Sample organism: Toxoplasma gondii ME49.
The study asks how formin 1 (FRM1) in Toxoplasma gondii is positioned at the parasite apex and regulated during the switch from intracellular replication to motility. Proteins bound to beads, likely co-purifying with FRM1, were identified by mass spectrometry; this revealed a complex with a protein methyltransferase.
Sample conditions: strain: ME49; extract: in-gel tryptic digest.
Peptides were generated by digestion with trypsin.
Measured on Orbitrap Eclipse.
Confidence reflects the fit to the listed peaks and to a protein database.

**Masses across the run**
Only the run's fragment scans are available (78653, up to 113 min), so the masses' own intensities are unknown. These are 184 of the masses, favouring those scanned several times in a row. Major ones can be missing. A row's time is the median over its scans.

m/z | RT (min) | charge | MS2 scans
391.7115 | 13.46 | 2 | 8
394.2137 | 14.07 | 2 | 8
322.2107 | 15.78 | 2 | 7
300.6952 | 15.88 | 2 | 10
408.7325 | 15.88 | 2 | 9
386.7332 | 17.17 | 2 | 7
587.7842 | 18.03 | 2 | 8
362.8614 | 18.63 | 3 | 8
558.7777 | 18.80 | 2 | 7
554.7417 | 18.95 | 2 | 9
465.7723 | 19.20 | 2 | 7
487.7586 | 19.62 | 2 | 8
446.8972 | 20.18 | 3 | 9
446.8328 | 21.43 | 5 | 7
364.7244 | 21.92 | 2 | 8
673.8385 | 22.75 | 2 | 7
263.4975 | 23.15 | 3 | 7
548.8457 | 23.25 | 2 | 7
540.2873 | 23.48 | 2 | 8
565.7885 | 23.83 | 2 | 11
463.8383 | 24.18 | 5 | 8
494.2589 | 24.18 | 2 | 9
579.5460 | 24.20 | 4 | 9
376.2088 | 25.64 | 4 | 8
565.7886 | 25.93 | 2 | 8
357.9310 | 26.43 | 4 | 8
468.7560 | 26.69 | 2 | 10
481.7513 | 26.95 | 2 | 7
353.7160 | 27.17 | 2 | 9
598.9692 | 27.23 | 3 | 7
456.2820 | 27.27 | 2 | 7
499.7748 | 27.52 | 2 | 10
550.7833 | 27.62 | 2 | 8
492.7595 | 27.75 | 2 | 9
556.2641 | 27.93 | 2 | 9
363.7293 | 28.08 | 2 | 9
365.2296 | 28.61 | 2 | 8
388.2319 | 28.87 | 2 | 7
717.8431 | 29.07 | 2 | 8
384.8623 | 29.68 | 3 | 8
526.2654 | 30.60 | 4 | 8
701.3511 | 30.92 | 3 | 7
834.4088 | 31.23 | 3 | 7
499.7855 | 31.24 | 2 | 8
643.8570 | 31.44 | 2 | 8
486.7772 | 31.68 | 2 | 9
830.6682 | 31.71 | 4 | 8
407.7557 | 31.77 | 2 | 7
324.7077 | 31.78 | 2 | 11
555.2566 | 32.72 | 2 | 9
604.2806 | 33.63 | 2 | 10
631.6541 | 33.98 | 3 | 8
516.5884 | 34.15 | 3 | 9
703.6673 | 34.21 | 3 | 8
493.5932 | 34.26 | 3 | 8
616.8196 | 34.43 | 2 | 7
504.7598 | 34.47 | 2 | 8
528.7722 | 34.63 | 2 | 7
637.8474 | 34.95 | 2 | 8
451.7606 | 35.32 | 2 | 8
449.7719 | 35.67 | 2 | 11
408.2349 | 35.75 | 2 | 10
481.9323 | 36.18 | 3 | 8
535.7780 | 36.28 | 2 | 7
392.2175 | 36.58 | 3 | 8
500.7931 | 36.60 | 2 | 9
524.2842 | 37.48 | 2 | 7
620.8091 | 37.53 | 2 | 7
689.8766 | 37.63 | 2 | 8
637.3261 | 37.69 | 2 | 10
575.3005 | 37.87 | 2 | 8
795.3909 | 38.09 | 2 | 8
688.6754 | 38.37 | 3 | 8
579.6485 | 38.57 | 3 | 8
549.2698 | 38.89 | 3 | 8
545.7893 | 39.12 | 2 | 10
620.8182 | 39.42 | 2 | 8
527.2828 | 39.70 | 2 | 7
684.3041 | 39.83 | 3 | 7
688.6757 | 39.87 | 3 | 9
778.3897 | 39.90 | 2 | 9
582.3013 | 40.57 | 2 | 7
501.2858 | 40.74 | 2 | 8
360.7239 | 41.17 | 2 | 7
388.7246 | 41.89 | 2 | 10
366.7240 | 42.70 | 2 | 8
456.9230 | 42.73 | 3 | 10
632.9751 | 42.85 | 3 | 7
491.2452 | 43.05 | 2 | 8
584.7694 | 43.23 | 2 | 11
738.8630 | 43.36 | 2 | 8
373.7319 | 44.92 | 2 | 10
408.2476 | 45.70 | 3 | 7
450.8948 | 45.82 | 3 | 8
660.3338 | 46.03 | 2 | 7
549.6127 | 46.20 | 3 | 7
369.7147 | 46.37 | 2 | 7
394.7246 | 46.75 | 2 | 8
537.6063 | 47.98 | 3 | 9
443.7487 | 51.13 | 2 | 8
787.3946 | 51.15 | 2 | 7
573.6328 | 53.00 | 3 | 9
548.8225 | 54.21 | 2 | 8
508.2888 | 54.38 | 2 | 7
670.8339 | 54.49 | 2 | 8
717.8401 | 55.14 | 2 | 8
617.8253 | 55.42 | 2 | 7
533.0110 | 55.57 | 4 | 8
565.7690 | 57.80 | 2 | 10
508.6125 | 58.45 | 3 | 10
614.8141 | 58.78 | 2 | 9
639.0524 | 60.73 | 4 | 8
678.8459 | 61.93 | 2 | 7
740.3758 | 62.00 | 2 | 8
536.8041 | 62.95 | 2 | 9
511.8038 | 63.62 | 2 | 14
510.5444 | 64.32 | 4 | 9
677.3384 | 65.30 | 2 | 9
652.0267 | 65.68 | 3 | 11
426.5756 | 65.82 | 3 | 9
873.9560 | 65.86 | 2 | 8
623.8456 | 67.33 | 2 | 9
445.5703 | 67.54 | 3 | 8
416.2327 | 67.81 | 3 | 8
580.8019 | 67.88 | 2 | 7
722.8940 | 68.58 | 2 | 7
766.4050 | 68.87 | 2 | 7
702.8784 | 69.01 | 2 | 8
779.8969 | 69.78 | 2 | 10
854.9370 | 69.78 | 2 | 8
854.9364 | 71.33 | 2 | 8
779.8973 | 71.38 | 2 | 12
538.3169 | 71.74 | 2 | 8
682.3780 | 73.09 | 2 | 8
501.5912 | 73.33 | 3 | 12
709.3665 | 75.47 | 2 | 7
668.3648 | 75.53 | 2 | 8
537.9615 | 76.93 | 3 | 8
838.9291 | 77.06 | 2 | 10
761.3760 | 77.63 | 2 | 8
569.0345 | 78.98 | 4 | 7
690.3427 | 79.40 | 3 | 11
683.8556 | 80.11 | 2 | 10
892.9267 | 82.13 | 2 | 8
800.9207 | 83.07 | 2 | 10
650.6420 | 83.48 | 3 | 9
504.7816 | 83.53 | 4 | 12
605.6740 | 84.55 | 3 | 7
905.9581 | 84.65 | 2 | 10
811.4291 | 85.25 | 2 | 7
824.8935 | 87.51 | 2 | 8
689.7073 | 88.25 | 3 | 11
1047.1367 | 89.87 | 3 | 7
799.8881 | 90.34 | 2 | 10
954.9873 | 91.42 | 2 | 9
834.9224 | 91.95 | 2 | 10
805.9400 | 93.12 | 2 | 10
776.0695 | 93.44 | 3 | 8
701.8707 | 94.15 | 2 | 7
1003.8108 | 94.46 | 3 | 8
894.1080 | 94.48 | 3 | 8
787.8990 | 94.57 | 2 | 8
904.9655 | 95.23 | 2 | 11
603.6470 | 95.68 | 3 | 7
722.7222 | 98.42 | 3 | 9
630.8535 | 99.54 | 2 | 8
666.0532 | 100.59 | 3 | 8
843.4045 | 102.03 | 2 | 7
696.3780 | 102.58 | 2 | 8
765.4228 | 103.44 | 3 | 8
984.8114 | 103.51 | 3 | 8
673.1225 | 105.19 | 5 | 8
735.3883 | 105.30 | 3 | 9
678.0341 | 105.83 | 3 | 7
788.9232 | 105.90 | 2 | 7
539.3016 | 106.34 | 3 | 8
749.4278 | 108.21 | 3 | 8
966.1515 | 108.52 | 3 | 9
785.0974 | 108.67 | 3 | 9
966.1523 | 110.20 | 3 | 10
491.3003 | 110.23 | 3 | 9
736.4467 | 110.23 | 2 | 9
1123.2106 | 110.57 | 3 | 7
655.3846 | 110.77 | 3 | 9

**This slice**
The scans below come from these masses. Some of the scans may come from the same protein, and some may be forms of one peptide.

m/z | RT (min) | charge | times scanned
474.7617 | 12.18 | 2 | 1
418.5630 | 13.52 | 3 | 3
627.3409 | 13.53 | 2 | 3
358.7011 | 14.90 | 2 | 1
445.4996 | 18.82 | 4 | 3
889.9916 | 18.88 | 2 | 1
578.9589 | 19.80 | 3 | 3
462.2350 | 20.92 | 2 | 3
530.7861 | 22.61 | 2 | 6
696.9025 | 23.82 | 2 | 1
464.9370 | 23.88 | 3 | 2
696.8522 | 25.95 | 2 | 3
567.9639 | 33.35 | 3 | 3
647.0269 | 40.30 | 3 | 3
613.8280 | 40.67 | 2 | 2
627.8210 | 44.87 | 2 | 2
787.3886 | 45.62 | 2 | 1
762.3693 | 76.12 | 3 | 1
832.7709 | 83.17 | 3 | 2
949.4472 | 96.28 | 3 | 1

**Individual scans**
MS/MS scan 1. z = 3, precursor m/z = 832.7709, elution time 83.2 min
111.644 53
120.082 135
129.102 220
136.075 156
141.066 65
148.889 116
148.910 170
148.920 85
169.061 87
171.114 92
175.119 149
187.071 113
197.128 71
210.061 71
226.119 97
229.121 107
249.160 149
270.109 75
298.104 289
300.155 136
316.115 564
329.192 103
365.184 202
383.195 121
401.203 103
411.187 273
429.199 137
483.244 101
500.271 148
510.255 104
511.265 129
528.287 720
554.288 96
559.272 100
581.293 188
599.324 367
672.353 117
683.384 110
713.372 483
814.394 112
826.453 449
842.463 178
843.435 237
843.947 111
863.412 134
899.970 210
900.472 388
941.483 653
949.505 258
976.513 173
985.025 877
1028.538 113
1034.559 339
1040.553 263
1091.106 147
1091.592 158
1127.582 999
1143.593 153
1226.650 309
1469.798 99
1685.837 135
Best hit: EGELVAVIDTDKVSVDINAPQAGR [confident]
From: dihydrolipoyllysine-residue succinyltransferase (TGME49_219550, A0A125YJF1)
Explained peaks:
y1+: 175.12
y5+: 528.29
y6+: 599.32
y7+: 713.37
y8+: 826.45
y9+: 941.48
y10+: 1040.55
y11+: 1127.58
y12+: 1226.65
y16+: 1685.84
y16++: 843.44
y17++: 899.97
y20++: 1034.56
y21++: 1091.11
b2+: 187.07
b3+: 316.12
b4+: 429.20
b18++: 949.51
b19++: 985.03
y5-NH3+: 511.27
b2-H2O+: 169.06
b3-H2O+: 298.10
b4-H2O+: 411.19
b5-H2O+: 510.26
b6-H2O+: 581.29
b19-NH3++: 976.51
a4+: 401.20
internal-VA: 171.11
internal-PQ: 226.12
internal-ID: 229.12
internal-GEL: 300.16
y17++ iso1: 900.47

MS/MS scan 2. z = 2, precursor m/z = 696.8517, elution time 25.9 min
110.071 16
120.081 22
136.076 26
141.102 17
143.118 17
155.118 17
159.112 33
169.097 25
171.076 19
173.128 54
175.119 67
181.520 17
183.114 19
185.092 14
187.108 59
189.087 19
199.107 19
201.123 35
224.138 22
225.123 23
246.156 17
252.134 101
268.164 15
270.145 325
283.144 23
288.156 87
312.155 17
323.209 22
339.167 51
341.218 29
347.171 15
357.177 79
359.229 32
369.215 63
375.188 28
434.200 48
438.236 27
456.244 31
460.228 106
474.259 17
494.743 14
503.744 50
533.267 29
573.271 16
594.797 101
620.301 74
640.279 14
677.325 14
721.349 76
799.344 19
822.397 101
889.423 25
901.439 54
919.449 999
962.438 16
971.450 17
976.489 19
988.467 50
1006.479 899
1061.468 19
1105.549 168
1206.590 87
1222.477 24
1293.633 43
Best hit: VSTVSPTTSVSGDR [confident]
From: Transmembrane protein (TGME49_233220, S8F2E2)
Explained peaks:
y1+: 175.12
y3+: 347.17
y4+: 434.20
y5+: 533.27
y6+: 620.30
y7+: 721.35
y8+: 822.40
y9+: 919.45
y9++: 460.23
y10+: 1006.48
y10++: 503.74
y11+: 1105.55
y12+: 1206.59
y13+: 1293.63
b2+: 187.11
b3+: 288.16
b5+: 474.26
y9-H2O+: 901.44
y10-H2O+: 988.47
y10-H2O++: 494.74
y12-H2O++: 594.80
b2-H2O+: 169.10
b3-H2O+: 270.15
b4-H2O+: 369.22
b5-H2O+: 456.24
a2+: 159.11
internal-ST-H2O: 171.08
internal-TV-CO: 173.13
internal-TV-H2O: 183.11
internal-SP: 185.09
internal-ST: 189.09
internal-PT: 199.11
internal-TV: 201.12
internal-STVS: 375.19

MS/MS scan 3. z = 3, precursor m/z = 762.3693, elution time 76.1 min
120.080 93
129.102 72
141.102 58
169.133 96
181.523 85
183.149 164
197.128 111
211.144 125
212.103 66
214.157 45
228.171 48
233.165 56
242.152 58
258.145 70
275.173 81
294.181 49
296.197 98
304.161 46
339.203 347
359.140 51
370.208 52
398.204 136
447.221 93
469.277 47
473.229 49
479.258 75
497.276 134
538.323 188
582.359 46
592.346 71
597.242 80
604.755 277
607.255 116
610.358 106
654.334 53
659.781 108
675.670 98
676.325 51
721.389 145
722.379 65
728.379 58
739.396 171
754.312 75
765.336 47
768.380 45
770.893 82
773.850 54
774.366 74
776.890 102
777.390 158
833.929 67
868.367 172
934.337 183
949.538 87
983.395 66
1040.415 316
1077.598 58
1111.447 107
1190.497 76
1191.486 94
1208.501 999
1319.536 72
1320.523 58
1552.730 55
Best hit: GGSPVVLEPIQPAGDNFC[Carbamidomethyl]GDQK [confident]
From: Transmembrane protein (TGME49_233220, S8F2E2)
Explained peaks:
y2+: 275.17
y4+: 447.22
y5+: 607.26
y6+: 754.31
y7+: 868.37
y8+: 983.40
y9+: 1040.42
y10+: 1111.45
y11+: 1208.50
y11++: 604.76
y14++: 773.85
b5+: 398.20
b6+: 497.28
b7+: 610.36
b8+: 739.40
b10+: 949.54
b11+: 1077.60
y1-H2O+: 129.10
y2-NH3+: 258.15
y11-H2O+: 1190.50
y11-NH3+: 1191.49
y12-NH3+: 1319.54
y12-H2O++: 659.78
y14-NH3++: 765.34
b6-H2O+: 479.26
b7-H2O+: 592.35
b8-H2O+: 721.39
a5+: 370.21
a6+: 469.28
a7+: 582.36
internal-PV-CO: 169.13
internal-PI-CO: 183.15
internal-PV: 197.13
internal-PI: 211.14
internal-IQ-CO: 214.16
internal-IQ: 242.15
internal-PVV: 296.20
internal-PIQ: 339.20
internal-PVVLE: 538.32
immonium F: 120.08

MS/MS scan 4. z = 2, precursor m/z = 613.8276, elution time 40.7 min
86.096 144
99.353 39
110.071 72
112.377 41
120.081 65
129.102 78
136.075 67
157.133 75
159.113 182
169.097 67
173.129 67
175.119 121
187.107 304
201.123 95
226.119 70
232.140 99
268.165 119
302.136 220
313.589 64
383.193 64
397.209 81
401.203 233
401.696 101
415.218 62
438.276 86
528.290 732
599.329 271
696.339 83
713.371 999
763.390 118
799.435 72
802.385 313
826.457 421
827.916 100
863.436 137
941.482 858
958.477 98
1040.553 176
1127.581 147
Compared with scan 1, the neutral mass is about 1269.65 Da lighter. Recurring here: that scan's y1+, y5+, y6+, y7+, y8+, y9+, y10+ and y11+.
Best hit: VSVDINAPQAGR [confident]
From: dihydrolipoyllysine-residue succinyltransferase (TGME49_219550, A0A125YJF1)
Explained peaks:
y1+: 175.12
y2+: 232.14
y5+: 528.29
y6+: 599.33
y7+: 713.37
y8+: 826.46
y9+: 941.48
y10+: 1040.55
y11+: 1127.58
b2+: 187.11
b4+: 401.20
y7-NH3+: 696.34
b2-H2O+: 169.10
b3-H2O+: 268.17
b4-H2O+: 383.19
a2+: 159.11
internal-PQ: 226.12
internal-SVD: 302.14
internal-SVDI: 415.22
immonium L/I: 86.10

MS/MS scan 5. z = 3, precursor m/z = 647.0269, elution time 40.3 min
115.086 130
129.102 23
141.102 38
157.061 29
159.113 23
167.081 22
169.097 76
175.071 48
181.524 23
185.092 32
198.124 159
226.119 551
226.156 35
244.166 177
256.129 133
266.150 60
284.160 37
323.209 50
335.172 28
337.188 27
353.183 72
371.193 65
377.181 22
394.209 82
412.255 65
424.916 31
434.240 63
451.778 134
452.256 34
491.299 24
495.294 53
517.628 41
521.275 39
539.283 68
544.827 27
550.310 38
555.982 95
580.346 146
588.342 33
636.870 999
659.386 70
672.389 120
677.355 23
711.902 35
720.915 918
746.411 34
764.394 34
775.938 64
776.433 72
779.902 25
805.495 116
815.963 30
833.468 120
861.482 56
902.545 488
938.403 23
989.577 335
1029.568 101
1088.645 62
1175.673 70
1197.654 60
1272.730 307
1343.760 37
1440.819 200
Best hit: SSVPQPAPSVSPPKPAPAPK [confident]
From: dihydrolipoyllysine-residue succinyltransferase (TGME49_219550, A0A125YJF1)
Explained peaks:
y2+: 244.17
y4+: 412.26
y6+: 580.35
y8+: 805.50
y9+: 902.55
y9++: 451.78
y10+: 989.58
y10++: 495.29
y11+: 1088.65
y11++: 544.83
y12+: 1175.67
y12++: 588.34
y13+: 1272.73
y13++: 636.87
y14+: 1343.76
y14++: 672.39
y15+: 1440.82
y15++: 720.92
y17++: 833.47
y17+++: 555.98
b2+: 175.07
b4+: 371.19
b8+: 764.39
y1-H2O+: 129.10
y2-H2O+: 226.16
y15-H2O++: 711.90
y16-H2O++: 775.94
y16-NH3++: 776.43
b2-H2O+: 157.06
b3-H2O+: 256.13
b4-H2O+: 353.18
internal-PA-CO: 141.10
internal-PS-H2O: 167.08
internal-PA: 169.10
internal-PS: 185.09
internal-PQ-CO: 198.12
internal-PQ: 226.12
internal-PAP: 266.15
internal-SVP: 284.16
internal-PPK: 323.21
internal-PAPA: 337.19
internal-PQPA: 394.21
internal-PAPAP: 434.24
internal-PPKPA: 491.30
internal-PAPSVS: 539.28

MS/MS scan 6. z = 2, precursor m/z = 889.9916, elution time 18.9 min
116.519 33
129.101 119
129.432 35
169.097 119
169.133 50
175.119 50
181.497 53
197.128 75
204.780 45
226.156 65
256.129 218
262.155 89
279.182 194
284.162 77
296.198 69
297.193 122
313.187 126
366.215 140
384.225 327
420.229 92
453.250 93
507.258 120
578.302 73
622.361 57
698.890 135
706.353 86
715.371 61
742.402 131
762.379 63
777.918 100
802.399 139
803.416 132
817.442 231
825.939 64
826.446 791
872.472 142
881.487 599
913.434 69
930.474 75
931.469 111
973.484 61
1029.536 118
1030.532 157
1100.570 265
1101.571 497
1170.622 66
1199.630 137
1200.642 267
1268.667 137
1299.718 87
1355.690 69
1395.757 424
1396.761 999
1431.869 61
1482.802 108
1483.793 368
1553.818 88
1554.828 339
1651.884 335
Best hit: KPASPVVAVQSPGREEK [confident]
From: dihydrolipoyllysine-residue succinyltransferase (TGME49_219550, A0A125YJF1)
Explained peaks:
y6+: 715.37
y7+: 802.40
y8+: 930.47
y9+: 1029.54
y10+: 1100.57
y11+: 1199.63
y13+: 1395.76
y14+: 1482.80
y15+: 1553.82
y16++: 825.94
b2+: 226.16
b3+: 297.19
b4+: 384.23
y1-H2O+: 129.10
y8-NH3+: 913.43
y16-NH3++: 817.44
b3-H2O+: 279.18
b4-H2O+: 366.22
precursor-NH3++: 881.49
internal-PAS: 256.13
internal-SPV: 284.16
internal-PVV: 296.20

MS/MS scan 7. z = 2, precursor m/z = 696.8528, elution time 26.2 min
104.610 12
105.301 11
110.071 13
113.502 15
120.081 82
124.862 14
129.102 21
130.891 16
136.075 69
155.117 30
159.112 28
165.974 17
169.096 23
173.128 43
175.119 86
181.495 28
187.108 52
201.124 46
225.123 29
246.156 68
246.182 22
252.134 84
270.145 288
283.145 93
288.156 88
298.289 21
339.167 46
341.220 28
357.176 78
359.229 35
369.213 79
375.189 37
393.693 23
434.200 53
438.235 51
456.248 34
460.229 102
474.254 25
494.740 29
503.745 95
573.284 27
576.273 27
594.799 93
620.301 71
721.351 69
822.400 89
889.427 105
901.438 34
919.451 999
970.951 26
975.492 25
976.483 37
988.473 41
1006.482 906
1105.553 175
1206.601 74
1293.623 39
Same precursor as scan 2 and at about the same time. Recurring here: that scan's y8+, y9+, y9++, y10+, y10++, y11+, y12+ and y13+.
Best hit: VSTVSPTTSVSGDR [confident]
From: Transmembrane protein (TGME49_233220, S8F2E2)
Explained peaks:
y1+: 175.12
y4+: 434.20
y6+: 620.30
y7+: 721.35
y8+: 822.40
y9+: 919.45
y9++: 460.23
y10+: 1006.48
y10++: 503.75
y11+: 1105.55
y12+: 1206.60
y13+: 1293.62
b2+: 187.11
b3+: 288.16
b5+: 474.25
y9-H2O+: 901.44
y10-H2O+: 988.47
y10-H2O++: 494.74
y12-H2O++: 594.80
b2-H2O+: 169.10
b3-H2O+: 270.15
b4-H2O+: 369.21
b5-H2O+: 456.25
a2+: 159.11
internal-TV-CO: 173.13
internal-TV: 201.12
internal-STVS: 375.19

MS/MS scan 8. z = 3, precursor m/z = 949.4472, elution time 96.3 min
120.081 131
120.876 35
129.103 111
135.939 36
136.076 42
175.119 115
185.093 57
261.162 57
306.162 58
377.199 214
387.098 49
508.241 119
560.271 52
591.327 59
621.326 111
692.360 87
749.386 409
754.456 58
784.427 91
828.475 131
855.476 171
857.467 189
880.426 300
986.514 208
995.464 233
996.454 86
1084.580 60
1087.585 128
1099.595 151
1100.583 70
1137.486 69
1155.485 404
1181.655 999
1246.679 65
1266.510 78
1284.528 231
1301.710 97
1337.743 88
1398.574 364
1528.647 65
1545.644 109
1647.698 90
Best hit: LKGAQNTAAMLTTFNEC[Carbamidomethyl]DMGALMAMR [confident]
From: dihydrolipoyllysine-residue succinyltransferase (TGME49_219550, A0A125YJF1)
Explained peaks:
y1+: 175.12
y2+: 306.16
y3+: 377.20
y4+: 508.24
y5+: 621.33
y6+: 692.36
y7+: 749.39
y8+: 880.43
y9+: 995.46
y10+: 1155.49
y11+: 1284.53
y12+: 1398.57
y13+: 1545.64
b9+: 855.48
b10+: 986.51
b11+: 1099.60
b13+: 1301.71
y10-H2O+: 1137.49
y11-H2O+: 1266.51
immonium F: 120.08

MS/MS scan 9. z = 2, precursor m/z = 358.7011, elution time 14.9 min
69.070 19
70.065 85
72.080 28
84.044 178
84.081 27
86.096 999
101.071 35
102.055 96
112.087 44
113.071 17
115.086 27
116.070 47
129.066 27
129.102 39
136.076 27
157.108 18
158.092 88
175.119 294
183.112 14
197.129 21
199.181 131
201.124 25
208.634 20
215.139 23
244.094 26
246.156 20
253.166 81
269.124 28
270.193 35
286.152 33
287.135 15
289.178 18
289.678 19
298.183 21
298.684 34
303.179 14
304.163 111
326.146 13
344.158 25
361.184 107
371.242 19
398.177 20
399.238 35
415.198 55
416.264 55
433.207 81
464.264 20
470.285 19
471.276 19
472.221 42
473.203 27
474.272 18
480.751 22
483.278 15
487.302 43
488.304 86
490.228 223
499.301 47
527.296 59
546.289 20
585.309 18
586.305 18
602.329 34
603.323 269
Best hit: none found

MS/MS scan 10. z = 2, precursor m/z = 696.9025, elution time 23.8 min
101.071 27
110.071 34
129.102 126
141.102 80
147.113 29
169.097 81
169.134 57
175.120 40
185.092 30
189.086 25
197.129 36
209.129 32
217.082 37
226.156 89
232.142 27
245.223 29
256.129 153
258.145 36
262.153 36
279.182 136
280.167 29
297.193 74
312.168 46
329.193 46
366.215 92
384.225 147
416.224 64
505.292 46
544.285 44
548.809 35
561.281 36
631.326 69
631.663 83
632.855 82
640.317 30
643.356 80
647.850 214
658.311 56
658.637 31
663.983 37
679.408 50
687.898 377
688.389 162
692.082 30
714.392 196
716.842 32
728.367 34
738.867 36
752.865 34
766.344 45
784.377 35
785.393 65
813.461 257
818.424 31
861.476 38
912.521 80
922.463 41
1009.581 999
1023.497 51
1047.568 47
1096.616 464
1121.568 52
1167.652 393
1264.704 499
Relative to scan 6, this peptide measures about 386.18 Da lighter. The peaks in common include that scan's b2+, b3+ and b4+. Shifted by that mass: that scan's y6+ to 329.19 (y3+ here), y7+ to 416.22 (y4+ here), y8+ to 544.29 (y5+ here), y9+ to 643.36 (y6+ here), y10+ to 714.39 (y7+ here).
Best hit: KPASPVVAVQSPGR [confident]
From: dihydrolipoyllysine-residue succinyltransferase (TGME49_219550, A0A125YJF1)
Explained peaks:
y1+: 175.12
y2+: 232.14
y3+: 329.19
y4+: 416.22
y5+: 544.29
y6+: 643.36
y7+: 714.39
y8+: 813.46
y9+: 912.52
y10+: 1009.58
y10++: 505.29
y11+: 1096.62
y11++: 548.81
y12+: 1167.65
y13+: 1264.70
y13++: 632.86
b2+: 226.16
b3+: 297.19
b4+: 384.23
b7+: 679.41
y3-NH3+: 312.17
b2-NH3+: 209.13
b3-H2O+: 279.18
b3-NH3+: 280.17
b4-H2O+: 366.22
precursor-H2O++: 687.90
precursor-NH3++: 688.39
internal-PA-CO: 141.10
internal-PA: 169.10
internal-PV-CO: 169.13
internal-SP: 185.09
internal-PV: 197.13
internal-PAS: 256.13
immonium Q: 101.07

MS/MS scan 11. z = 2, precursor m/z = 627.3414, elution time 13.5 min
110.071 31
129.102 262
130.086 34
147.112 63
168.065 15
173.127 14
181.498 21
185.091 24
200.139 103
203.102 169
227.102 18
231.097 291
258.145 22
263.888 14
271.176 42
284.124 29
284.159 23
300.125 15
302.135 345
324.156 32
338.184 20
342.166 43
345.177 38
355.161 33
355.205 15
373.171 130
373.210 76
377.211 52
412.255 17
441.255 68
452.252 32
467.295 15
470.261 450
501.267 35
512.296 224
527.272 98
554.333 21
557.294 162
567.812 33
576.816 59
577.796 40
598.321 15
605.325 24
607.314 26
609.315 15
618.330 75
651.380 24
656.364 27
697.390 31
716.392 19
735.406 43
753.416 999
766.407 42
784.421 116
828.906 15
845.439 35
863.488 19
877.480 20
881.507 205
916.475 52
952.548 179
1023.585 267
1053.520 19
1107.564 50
Best hit: TEAAKPVSPPEK [confident]
From: dihydrolipoyllysine-residue succinyltransferase (TGME49_219550, A0A125YJF1)
Explained peaks:
y1+: 147.11
y3+: 373.21
y4+: 470.26
y5+: 557.29
y6+: 656.36
y7+: 753.42
y7++: 377.21
y8+: 881.51
y8++: 441.26
y9+: 952.55
y10+: 1023.59
y10++: 512.30
y11++: 576.82
b2+: 231.10
b3+: 302.14
b4+: 373.17
b5+: 501.27
b6+: 598.32
b7+: 697.39
b8+: 784.42
b11+: 1107.56
y1-H2O+: 129.10
y1-NH3+: 130.09
y2-H2O+: 258.15
y4-H2O+: 452.25
y7-H2O+: 735.41
y11-H2O++: 567.81
b3-H2O+: 284.12
b4-H2O+: 355.16
b8-H2O+: 766.41
a2+: 203.10
a4+: 345.18
precursor-H2O++: 618.33
internal-SP: 185.09
internal-AK: 200.14
internal-PE: 227.10
internal-AAK: 271.18
internal-PVS: 284.16
internal-PPE: 324.16
internal-KPVS: 412.26
internal-PVSPPE: 607.31

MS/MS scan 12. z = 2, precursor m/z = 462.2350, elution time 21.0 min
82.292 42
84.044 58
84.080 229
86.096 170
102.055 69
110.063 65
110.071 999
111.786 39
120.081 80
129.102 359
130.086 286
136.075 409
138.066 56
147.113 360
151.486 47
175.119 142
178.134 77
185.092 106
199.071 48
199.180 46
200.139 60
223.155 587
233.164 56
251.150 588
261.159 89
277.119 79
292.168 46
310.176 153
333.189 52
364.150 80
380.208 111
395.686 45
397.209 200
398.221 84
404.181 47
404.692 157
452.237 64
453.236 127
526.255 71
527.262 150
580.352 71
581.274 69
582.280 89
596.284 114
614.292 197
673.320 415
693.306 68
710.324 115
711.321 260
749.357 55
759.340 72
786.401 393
Best hit: HLFESYK [confident]
From: Transmembrane protein (TGME49_233220, S8F2E2)
Explained peaks:
y1+: 147.11
y2+: 310.18
y3+: 397.21
y4+: 526.26
y5+: 673.32
y6+: 786.40
b2+: 251.15
b3+: 398.22
b4+: 527.26
b5+: 614.29
y1-H2O+: 129.10
y1-NH3+: 130.09
y2-H2O+: 292.17
b3-H2O+: 380.21
b5-H2O+: 596.28
b6-H2O+: 759.34
a2+: 223.16
precursor-H2O++: 453.24
internal-LF-CO: 233.16
internal-LF: 261.16
internal-FE: 277.12
internal-FES: 364.15
immonium E-H2O: 84.04
immonium K-NH3: 84.08
immonium L/I: 86.10
immonium E: 102.06
immonium H: 110.07
immonium F: 120.08
immonium Y: 136.08

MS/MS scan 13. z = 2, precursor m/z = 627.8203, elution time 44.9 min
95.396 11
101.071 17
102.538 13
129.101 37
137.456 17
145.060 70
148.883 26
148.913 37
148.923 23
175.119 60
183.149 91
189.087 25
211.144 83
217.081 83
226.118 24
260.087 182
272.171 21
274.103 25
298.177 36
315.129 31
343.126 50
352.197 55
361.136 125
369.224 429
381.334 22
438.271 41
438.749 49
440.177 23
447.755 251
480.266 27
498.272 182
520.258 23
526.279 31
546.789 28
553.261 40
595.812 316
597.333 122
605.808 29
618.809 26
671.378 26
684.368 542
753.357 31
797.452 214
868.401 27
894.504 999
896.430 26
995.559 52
Best hit: SGDTPLSVEPPR [confident]
From: Transmembrane protein (TGME49_233220, S8F2E2)
Explained peaks:
y1+: 175.12
y2+: 272.17
y3+: 369.22
y4+: 498.27
y5+: 597.33
y6+: 684.37
y7+: 797.45
y8+: 894.50
y8++: 447.76
y9+: 995.56
b2+: 145.06
b3+: 260.09
b4+: 361.14
y3-NH3+: 352.20
y8-H2O++: 438.75
y10-H2O++: 546.79
b4-H2O+: 343.13
b5-H2O+: 440.18
b6-H2O+: 553.26
b9-H2O+: 868.40
precursor-H2O++: 618.81
internal-PL-CO: 183.15
internal-DT-CO: 189.09
internal-PL: 211.14
internal-DT: 217.08
internal-GDT: 274.10
internal-PLS: 298.18

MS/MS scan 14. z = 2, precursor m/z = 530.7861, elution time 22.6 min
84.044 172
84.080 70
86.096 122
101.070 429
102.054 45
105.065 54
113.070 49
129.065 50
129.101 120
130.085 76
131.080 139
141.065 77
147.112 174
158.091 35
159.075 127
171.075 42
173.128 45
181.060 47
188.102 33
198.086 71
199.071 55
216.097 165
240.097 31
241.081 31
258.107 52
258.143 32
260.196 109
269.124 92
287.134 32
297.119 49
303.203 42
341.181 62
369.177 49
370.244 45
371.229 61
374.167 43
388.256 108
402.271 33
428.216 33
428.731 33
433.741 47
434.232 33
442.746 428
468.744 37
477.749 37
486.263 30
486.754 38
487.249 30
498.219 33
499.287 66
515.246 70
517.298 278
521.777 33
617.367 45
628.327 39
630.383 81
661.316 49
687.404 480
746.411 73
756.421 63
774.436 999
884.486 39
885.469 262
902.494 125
Best hit: ASQSGLEQLK [confident]
From: Transmembrane protein (TGME49_233220, S8F2E2)
Explained peaks:
y1+: 147.11
y2+: 260.20
y3+: 388.26
y4+: 517.30
y5+: 630.38
y6+: 687.40
y7+: 774.44
y8+: 902.49
b2+: 159.08
b3+: 287.13
b4+: 374.17
y1-H2O+: 129.10
y1-NH3+: 130.09
y3-H2O+: 370.24
y3-NH3+: 371.23
y4-H2O+: 499.29
y7-H2O+: 756.42
y8-H2O+: 884.49
y8-NH3+: 885.47
y8-H2O++: 442.75
y9-H2O++: 486.26
y9-NH3++: 486.75
b2-H2O+: 141.07
b3-H2O+: 269.12
a2+: 131.08
precursor-H2O++: 521.78
internal-SQ-CO: 188.10
internal-SQ-H2O: 198.09
internal-SQ: 216.10
internal-EQ-H2O: 240.10
internal-EQ: 258.11
internal-SGL: 258.14
internal-GLEQ: 428.22
immonium E-H2O: 84.04
immonium K-NH3: 84.08
immonium L/I: 86.10
immonium Q: 101.07
immonium E: 102.05

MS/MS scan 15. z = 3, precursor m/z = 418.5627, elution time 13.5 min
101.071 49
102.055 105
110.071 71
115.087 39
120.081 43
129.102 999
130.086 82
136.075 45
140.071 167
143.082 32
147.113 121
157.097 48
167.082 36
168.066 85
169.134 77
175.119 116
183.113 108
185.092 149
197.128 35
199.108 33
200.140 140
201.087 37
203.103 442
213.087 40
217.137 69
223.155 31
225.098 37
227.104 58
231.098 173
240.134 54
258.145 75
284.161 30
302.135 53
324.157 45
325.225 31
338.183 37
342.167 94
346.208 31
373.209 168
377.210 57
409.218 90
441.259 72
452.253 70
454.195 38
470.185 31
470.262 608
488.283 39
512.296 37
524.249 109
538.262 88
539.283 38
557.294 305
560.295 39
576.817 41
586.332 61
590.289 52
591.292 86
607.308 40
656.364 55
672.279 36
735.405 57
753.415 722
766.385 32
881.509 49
Same neutral mass as scan 11, in a different charge state and at about the same time. The peaks in common include scan 11's y5+, y6+, y7+, y7++, y8+, y8++, y10++ and y11++.
Best hit: TEAAKPVSPPEK [confident]
From: dihydrolipoyllysine-residue succinyltransferase (TGME49_219550, A0A125YJF1)
Explained peaks:
y1+: 147.11
y3+: 373.21
y4+: 470.26
y5+: 557.29
y6+: 656.36
y7+: 753.42
y7++: 377.21
y8+: 881.51
y8++: 441.26
y10++: 512.30
y11++: 576.82
b2+: 231.10
b3+: 302.14
y1-H2O+: 129.10
y1-NH3+: 130.09
y2-H2O+: 258.15
y4-H2O+: 452.25
y5-H2O+: 539.28
y7-H2O+: 735.41
b2-H2O+: 213.09
a2+: 203.10
internal-AA-CO: 115.09
internal-AA: 143.08
internal-SP-CO: 157.10
internal-SP-H2O: 167.08
internal-PV-CO: 169.13
internal-SP: 185.09
internal-PV: 197.13
internal-PE-CO: 199.11
internal-AK: 200.14
internal-EA: 201.09
internal-PE: 227.10
internal-PVS: 284.16
internal-PPE: 324.16
internal-KPV: 325.23
internal-PVSPPE: 607.31
immonium E: 102.06

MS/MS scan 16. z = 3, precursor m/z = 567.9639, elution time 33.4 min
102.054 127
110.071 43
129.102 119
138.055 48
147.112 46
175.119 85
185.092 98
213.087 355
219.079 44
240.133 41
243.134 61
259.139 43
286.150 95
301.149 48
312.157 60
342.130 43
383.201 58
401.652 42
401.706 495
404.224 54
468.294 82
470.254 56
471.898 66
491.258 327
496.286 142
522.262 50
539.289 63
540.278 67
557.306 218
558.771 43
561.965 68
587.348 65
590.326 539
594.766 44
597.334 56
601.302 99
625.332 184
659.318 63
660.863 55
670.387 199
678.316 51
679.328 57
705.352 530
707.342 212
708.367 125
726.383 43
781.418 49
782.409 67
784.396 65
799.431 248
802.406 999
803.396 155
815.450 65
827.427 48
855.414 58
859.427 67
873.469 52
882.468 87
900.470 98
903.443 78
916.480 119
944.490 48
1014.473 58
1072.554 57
Best hit: KQNSVLETPDVSQTR [confident]
From: Transmembrane protein (TGME49_233220, S8F2E2)
Explained peaks:
y1+: 175.12
y3+: 404.22
y4+: 491.26
y5+: 590.33
y6+: 705.35
y7+: 802.41
y7++: 401.71
b5+: 557.31
b6+: 670.39
b7+: 799.43
b8+: 900.47
y2-NH3+: 259.14
y7-H2O+: 784.40
b2-NH3+: 240.13
b5-H2O+: 539.29
b5-NH3+: 540.28
b7-H2O+: 781.42
b7-NH3+: 782.41
b8-H2O+: 882.47
precursor-H2O+++: 561.97
internal-PD-CO: 185.09
internal-PD: 213.09
internal-LE: 243.13
internal-NSV: 301.15
internal-PDV: 312.16
immonium E: 102.05
Probable second peptide in the scan: REPLETEPDEQEEVHFRK (4+), giving y1+ 147.11, b2+ 286.15, b3+ 383.20, b4+ 496.29, b5+ 625.33, y6+ 815.45, y7+ 944.49, y8+ 1072.55

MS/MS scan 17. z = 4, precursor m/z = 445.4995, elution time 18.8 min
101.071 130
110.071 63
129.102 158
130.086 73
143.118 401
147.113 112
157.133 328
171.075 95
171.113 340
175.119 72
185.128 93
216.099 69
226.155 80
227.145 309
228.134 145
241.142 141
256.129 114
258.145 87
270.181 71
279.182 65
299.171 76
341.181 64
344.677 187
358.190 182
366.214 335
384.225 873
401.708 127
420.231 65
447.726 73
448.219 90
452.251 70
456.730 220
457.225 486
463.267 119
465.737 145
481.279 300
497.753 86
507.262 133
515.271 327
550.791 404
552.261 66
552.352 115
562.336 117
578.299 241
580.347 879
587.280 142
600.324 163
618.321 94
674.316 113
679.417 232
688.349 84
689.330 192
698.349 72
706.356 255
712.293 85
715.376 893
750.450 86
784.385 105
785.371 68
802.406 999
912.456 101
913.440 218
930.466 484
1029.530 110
The same neutral mass as scan 6, at another charge and at about the same time. Recurring here: scan 6's b2+, b4+, y6+, y7+, y8+ and y9+.
Best hit: KPASPVVAVQSPGREEK [confident]
From: dihydrolipoyllysine-residue succinyltransferase (TGME49_219550, A0A125YJF1)
Explained peaks:
y1+: 147.11
y5+: 618.32
y6+: 715.38
y6++: 358.19
y7+: 802.41
y7++: 401.71
y8+: 930.47
y8++: 465.74
y9+: 1029.53
y9++: 515.27
y10++: 550.79
y11++: 600.32
b2+: 226.16
b4+: 384.23
b5+: 481.28
b5++: 241.14
b6+: 580.35
b7+: 679.42
b8+: 750.45
y1-H2O+: 129.10
y1-NH3+: 130.09
y2-H2O+: 258.15
y6-NH3+: 698.35
y7-NH3+: 785.37
y8-H2O+: 912.46
y8-NH3+: 913.44
y8-H2O++: 456.73
y8-NH3++: 457.23
b3-H2O+: 279.18
b4-H2O+: 366.21
b5-H2O+: 463.27
b6-H2O+: 562.34
a6+: 552.35
internal-VA-CO: 143.12
internal-VA: 171.11
internal-QS: 216.10
internal-VQ: 228.13
internal-PAS: 256.13
internal-VVA: 270.18
internal-AVQ: 299.17
internal-PASPV: 452.25
immonium Q: 101.07
Probable second peptide in the scan: ALQASC[Carbamidomethyl]LK (2+), giving b2+ 185.13, y3+ 420.23, y4+ 507.26, y5+ 578.30, y6+ 706.36

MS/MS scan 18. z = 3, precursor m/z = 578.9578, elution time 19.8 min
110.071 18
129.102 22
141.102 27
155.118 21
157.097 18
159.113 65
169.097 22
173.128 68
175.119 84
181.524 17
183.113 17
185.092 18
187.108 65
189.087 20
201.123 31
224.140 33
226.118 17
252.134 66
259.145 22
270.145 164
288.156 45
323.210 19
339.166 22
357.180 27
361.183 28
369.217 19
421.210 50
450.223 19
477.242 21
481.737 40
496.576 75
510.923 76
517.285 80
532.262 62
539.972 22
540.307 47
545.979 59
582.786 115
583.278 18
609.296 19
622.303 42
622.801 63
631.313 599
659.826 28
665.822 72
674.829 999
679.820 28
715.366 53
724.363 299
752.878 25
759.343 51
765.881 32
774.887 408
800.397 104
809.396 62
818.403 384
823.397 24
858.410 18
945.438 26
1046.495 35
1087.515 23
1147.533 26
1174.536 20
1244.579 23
Compared with scan 7, this peptide measures about 342.16 Da heavier. Shared peaks include scan 7's b2+, b3+ and y1+. Moved by the same mass, divided by the ion's charge: that scan's y9++ to 631.31 (y12++ here), y10++ to 674.83 (y13++ here).
Best hit: VSTVSPTTSVSGDRGER [confident]
From: Transmembrane protein (TGME49_233220, S8F2E2)
Explained peaks:
y1+: 175.12
y3+: 361.18
y4+: 517.29
y4++: 259.15
y9++: 481.74
y10++: 532.26
y11++: 582.79
y12++: 631.31
y13++: 674.83
y14++: 724.36
y15++: 774.89
y16++: 818.40
b2+: 187.11
b3+: 288.16
y7-NH3+: 759.34
y8-NH3+: 858.41
y9-NH3+: 945.44
y10-NH3+: 1046.50
y11-NH3+: 1147.53
y12-NH3+: 1244.58
y12-H2O++: 622.30
y12-NH3++: 622.80
y13-H2O++: 665.82
y15-H2O++: 765.88
y16-H2O++: 809.40
b2-H2O+: 169.10
b3-H2O+: 270.15
b4-H2O+: 369.22
a2+: 159.11
internal-SP-CO: 157.10
internal-TV-CO: 173.13
internal-TV-H2O: 183.11
internal-SP: 185.09
internal-ST: 189.09
internal-TV: 201.12

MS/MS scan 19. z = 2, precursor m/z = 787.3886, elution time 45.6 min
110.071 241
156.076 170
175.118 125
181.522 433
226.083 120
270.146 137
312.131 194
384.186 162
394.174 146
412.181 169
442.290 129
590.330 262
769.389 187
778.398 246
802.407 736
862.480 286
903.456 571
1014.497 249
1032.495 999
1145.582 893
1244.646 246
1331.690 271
Against scan 16, the neutral mass is about 128.11 Da lighter. Recurring here: scan 16's y1+, y5+ and y7+.
Best hit: QNSVLETPDVSQTR [fairly confident]
From: Transmembrane protein (TGME49_233220, S8F2E2)
Explained peaks:
y1+: 175.12
y5+: 590.33
y7+: 802.41
y8+: 903.46
y9+: 1032.50
y10+: 1145.58
y11+: 1244.65
y12+: 1331.69
y9-H2O+: 1014.50
b2-NH3+: 226.08
b3-H2O+: 312.13
b4-NH3+: 412.18
precursor-H2O++: 778.40

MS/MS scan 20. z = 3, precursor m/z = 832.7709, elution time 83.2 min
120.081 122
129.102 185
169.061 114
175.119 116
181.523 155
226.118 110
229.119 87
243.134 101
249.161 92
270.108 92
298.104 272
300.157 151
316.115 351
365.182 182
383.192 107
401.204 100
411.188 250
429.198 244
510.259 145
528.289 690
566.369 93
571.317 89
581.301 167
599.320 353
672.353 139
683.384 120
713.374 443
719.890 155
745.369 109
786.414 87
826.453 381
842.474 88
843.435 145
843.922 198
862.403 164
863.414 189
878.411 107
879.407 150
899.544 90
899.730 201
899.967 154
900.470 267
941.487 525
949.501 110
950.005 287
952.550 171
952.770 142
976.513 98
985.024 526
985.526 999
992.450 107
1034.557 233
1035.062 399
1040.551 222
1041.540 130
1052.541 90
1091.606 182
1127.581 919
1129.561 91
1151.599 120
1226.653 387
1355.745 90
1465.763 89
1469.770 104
Same precursor as scan 1 and at about the same time. Shared peaks include scan 1's y8+, y9+, y10+, y11+, y12+, y16++, y17++ and y20++.
Best hit: EGELVAVIDTDKVSVDINAPQAGR [confident]
From: dihydrolipoyllysine-residue succinyltransferase (TGME49_219550, A0A125YJF1)
Explained peaks:
y1+: 175.12
y5+: 528.29
y6+: 599.32
y7+: 713.37
y8+: 826.45
y9+: 941.49
y10+: 1040.55
y11+: 1127.58
y12+: 1226.65
y14+: 1469.77
y16++: 843.44
y17++: 899.97
y20++: 1034.56
b3+: 316.12
b4+: 429.20
b18++: 949.50
b19++: 985.02
b2-H2O+: 169.06
b3-H2O+: 298.10
b4-H2O+: 411.19
b5-H2O+: 510.26
b6-H2O+: 581.30
a4+: 401.20
internal-PQ: 226.12
internal-ID: 229.12
internal-EL: 243.13
internal-GEL: 300.16
y17++ iso1: 900.47
b19++ iso1: 985.53
y20++ iso1: 1035.06

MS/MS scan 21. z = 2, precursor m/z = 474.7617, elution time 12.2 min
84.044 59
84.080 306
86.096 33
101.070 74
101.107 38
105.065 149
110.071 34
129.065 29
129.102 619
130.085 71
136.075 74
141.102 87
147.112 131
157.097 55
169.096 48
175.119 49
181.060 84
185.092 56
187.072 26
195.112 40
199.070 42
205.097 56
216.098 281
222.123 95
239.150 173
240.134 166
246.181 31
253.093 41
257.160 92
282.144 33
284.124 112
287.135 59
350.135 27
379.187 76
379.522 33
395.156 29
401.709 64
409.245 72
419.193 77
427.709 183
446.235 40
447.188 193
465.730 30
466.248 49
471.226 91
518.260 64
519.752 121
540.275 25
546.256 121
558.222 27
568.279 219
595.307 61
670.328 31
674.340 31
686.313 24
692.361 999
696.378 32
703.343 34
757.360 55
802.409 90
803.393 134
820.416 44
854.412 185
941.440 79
Best hit: KQPGEYVK [confident]
From: dihydrolipoyllysine-residue succinyltransferase (TGME49_219550, A0A125YJF1)
Explained peaks:
y1+: 147.11
y2+: 246.18
y3+: 409.25
y5+: 595.31
y6+: 692.36
y7+: 820.42
b2+: 257.16
b5+: 540.28
b6+: 703.34
b7+: 802.41
b7++: 401.71
y1-H2O+: 129.10
y1-NH3+: 130.09
y7-NH3+: 803.39
b2-H2O+: 239.15
b2-NH3+: 240.13
b6-NH3+: 686.31
a1+: 101.11
precursor-NH3++: 466.25
internal-PGE: 284.12
internal-GEY: 350.14
internal-PGEY: 447.19
internal-PGEYV: 546.26
immonium E-H2O: 84.04
immonium K-NH3: 84.08
immonium Q: 101.07
immonium Y: 136.08

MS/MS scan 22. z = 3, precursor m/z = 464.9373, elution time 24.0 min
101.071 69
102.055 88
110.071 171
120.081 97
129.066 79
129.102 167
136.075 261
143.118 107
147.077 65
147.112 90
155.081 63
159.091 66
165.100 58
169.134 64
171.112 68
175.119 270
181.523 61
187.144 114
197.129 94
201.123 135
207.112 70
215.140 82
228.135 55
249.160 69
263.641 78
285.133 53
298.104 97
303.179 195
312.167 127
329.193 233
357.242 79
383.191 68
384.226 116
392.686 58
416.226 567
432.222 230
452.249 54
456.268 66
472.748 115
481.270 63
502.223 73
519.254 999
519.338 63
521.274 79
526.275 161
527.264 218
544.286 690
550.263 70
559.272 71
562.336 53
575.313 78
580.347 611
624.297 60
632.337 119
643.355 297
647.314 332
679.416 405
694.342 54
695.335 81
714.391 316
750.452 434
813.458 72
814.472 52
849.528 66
The same neutral mass as scan 10, at another charge and at about the same time. Recurring here: scan 10's b7+, y1+, y3+, y4+, y5+, y6+, y7+ and y8+.
Best hit: KPASPVVAVQSPGR [confident]
From: dihydrolipoyllysine-residue succinyltransferase (TGME49_219550, A0A125YJF1)
Explained peaks:
y1+: 175.12
y3+: 329.19
y3++: 165.10
y4+: 416.23
y5+: 544.29
y6+: 643.36
y7+: 714.39
y8+: 813.46
b4+: 384.23
b6+: 580.35
b7+: 679.42
b8+: 750.45
b9+: 849.53
y3-NH3+: 312.17
y5-H2O+: 526.28
y5-NH3+: 527.26
y5-H2O++: 263.64
b6-H2O+: 562.34
internal-VA-CO: 143.12
internal-PG: 155.08
internal-PV-CO: 169.13
internal-VA: 171.11
internal-PV: 197.13
internal-VQ: 228.14
internal-PASPV: 452.25
immonium Q: 101.07

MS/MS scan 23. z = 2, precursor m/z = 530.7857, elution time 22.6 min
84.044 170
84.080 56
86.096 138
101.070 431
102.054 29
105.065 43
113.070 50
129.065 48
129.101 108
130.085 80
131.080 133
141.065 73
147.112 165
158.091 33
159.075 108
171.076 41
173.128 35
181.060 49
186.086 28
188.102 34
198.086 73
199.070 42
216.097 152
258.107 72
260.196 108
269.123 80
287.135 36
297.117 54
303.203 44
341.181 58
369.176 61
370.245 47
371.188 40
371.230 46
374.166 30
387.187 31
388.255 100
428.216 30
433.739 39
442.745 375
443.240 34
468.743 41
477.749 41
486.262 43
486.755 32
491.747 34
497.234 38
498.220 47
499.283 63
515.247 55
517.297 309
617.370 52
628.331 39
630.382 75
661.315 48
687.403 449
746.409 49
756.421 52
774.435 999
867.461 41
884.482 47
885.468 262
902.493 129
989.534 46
The same precursor as scan 14 and at about the same time. Recurring here: scan 14's y1+, y2+, y3+, y4+, y5+, y6+, y7+ and y8+.
Best hit: ASQSGLEQLK [confident]
From: Transmembrane protein (TGME49_233220, S8F2E2)
Explained peaks:
y1+: 147.11
y2+: 260.20
y3+: 388.26
y4+: 517.30
y5+: 630.38
y6+: 687.40
y7+: 774.44
y8+: 902.49
y9+: 989.53
b2+: 159.08
b3+: 287.14
b4+: 374.17
y1-H2O+: 129.10
y1-NH3+: 130.09
y3-H2O+: 370.25
y3-NH3+: 371.23
y4-H2O+: 499.28
y7-H2O+: 756.42
y8-H2O+: 884.48
y8-NH3+: 885.47
y8-H2O++: 442.75
y8-NH3++: 443.24
y9-H2O++: 486.26
y9-NH3++: 486.76
b2-H2O+: 141.07
b3-H2O+: 269.12
a2+: 131.08
internal-SQ-CO: 188.10
internal-SQ-H2O: 198.09
internal-SQ: 216.10
internal-EQ: 258.11
internal-SGLE: 387.19
internal-GLEQ: 428.22
immonium E-H2O: 84.04
immonium K-NH3: 84.08
immonium L/I: 86.10
immonium Q: 101.07
immonium E: 102.05

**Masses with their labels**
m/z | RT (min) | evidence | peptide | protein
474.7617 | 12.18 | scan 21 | KQPGEYVK | dihydrolipoyllysine-residue succinyltransferase (A0A125YJF1)
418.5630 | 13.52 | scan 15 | TEAAKPVSPPEK | dihydrolipoyllysine-residue succinyltransferase (A0A125YJF1)
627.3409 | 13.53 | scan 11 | TEAAKPVSPPEK | dihydrolipoyllysine-residue succinyltransferase (A0A125YJF1)
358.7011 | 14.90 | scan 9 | unknown | -
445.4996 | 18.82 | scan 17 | KPASPVVAVQSPGREEK | dihydrolipoyllysine-residue succinyltransferase (A0A125YJF1)
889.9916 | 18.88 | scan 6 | KPASPVVAVQSPGREEK | dihydrolipoyllysine-residue succinyltransferase (A0A125YJF1)
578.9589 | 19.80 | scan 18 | VSTVSPTTSVSGDRGER | Transmembrane protein (S8F2E2)
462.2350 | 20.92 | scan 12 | HLFESYK | Transmembrane protein (S8F2E2)
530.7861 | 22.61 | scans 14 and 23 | ASQSGLEQLK | Transmembrane protein (S8F2E2)
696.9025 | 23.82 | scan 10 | KPASPVVAVQSPGR | dihydrolipoyllysine-residue succinyltransferase (A0A125YJF1)
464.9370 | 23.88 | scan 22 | KPASPVVAVQSPGR | dihydrolipoyllysine-residue succinyltransferase (A0A125YJF1)
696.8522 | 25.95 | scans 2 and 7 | VSTVSPTTSVSGDR | Transmembrane protein (S8F2E2)
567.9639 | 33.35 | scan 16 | KQNSVLETPDVSQTR | Transmembrane protein (S8F2E2)
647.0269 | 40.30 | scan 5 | SSVPQPAPSVSPPKPAPAPK | dihydrolipoyllysine-residue succinyltransferase (A0A125YJF1)
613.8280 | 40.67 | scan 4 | VSVDINAPQAGR | dihydrolipoyllysine-residue succinyltransferase (A0A125YJF1)
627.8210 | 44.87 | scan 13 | SGDTPLSVEPPR | Transmembrane protein (S8F2E2)
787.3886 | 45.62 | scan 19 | QNSVLETPDVSQTR | Transmembrane protein (S8F2E2)
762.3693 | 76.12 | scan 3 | GGSPVVLEPIQPAGDNFC[Carbamidomethyl]GDQK | Transmembrane protein (S8F2E2)
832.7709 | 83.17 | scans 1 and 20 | EGELVAVIDTDKVSVDINAPQAGR | dihydrolipoyllysine-residue succinyltransferase (A0A125YJF1)
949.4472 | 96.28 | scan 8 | LKGAQNTAAMLTTFNEC[Carbamidomethyl]DMGALMAMR | dihydrolipoyllysine-residue succinyltransferase (A0A125YJF1)

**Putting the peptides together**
- Scans 1, 4, 5, 6, 8, 10, 11, 15, 17, 20, 21 and 22: 8 peptides of dihydrolipoyllysine-residue succinyltransferase (TGME49_219550, A0A125YJF1). These scans cover residues 115-146, 194-242 and 257-282 of its 470 residues.
- Scans 2, 3, 7, 12, 13, 14, 16, 18, 19 and 23: 8 peptides of Transmembrane protein (TGME49_233220, S8F2E2). These scans cover residues 1282-1354 and 1425-1434 of its 1476 residues.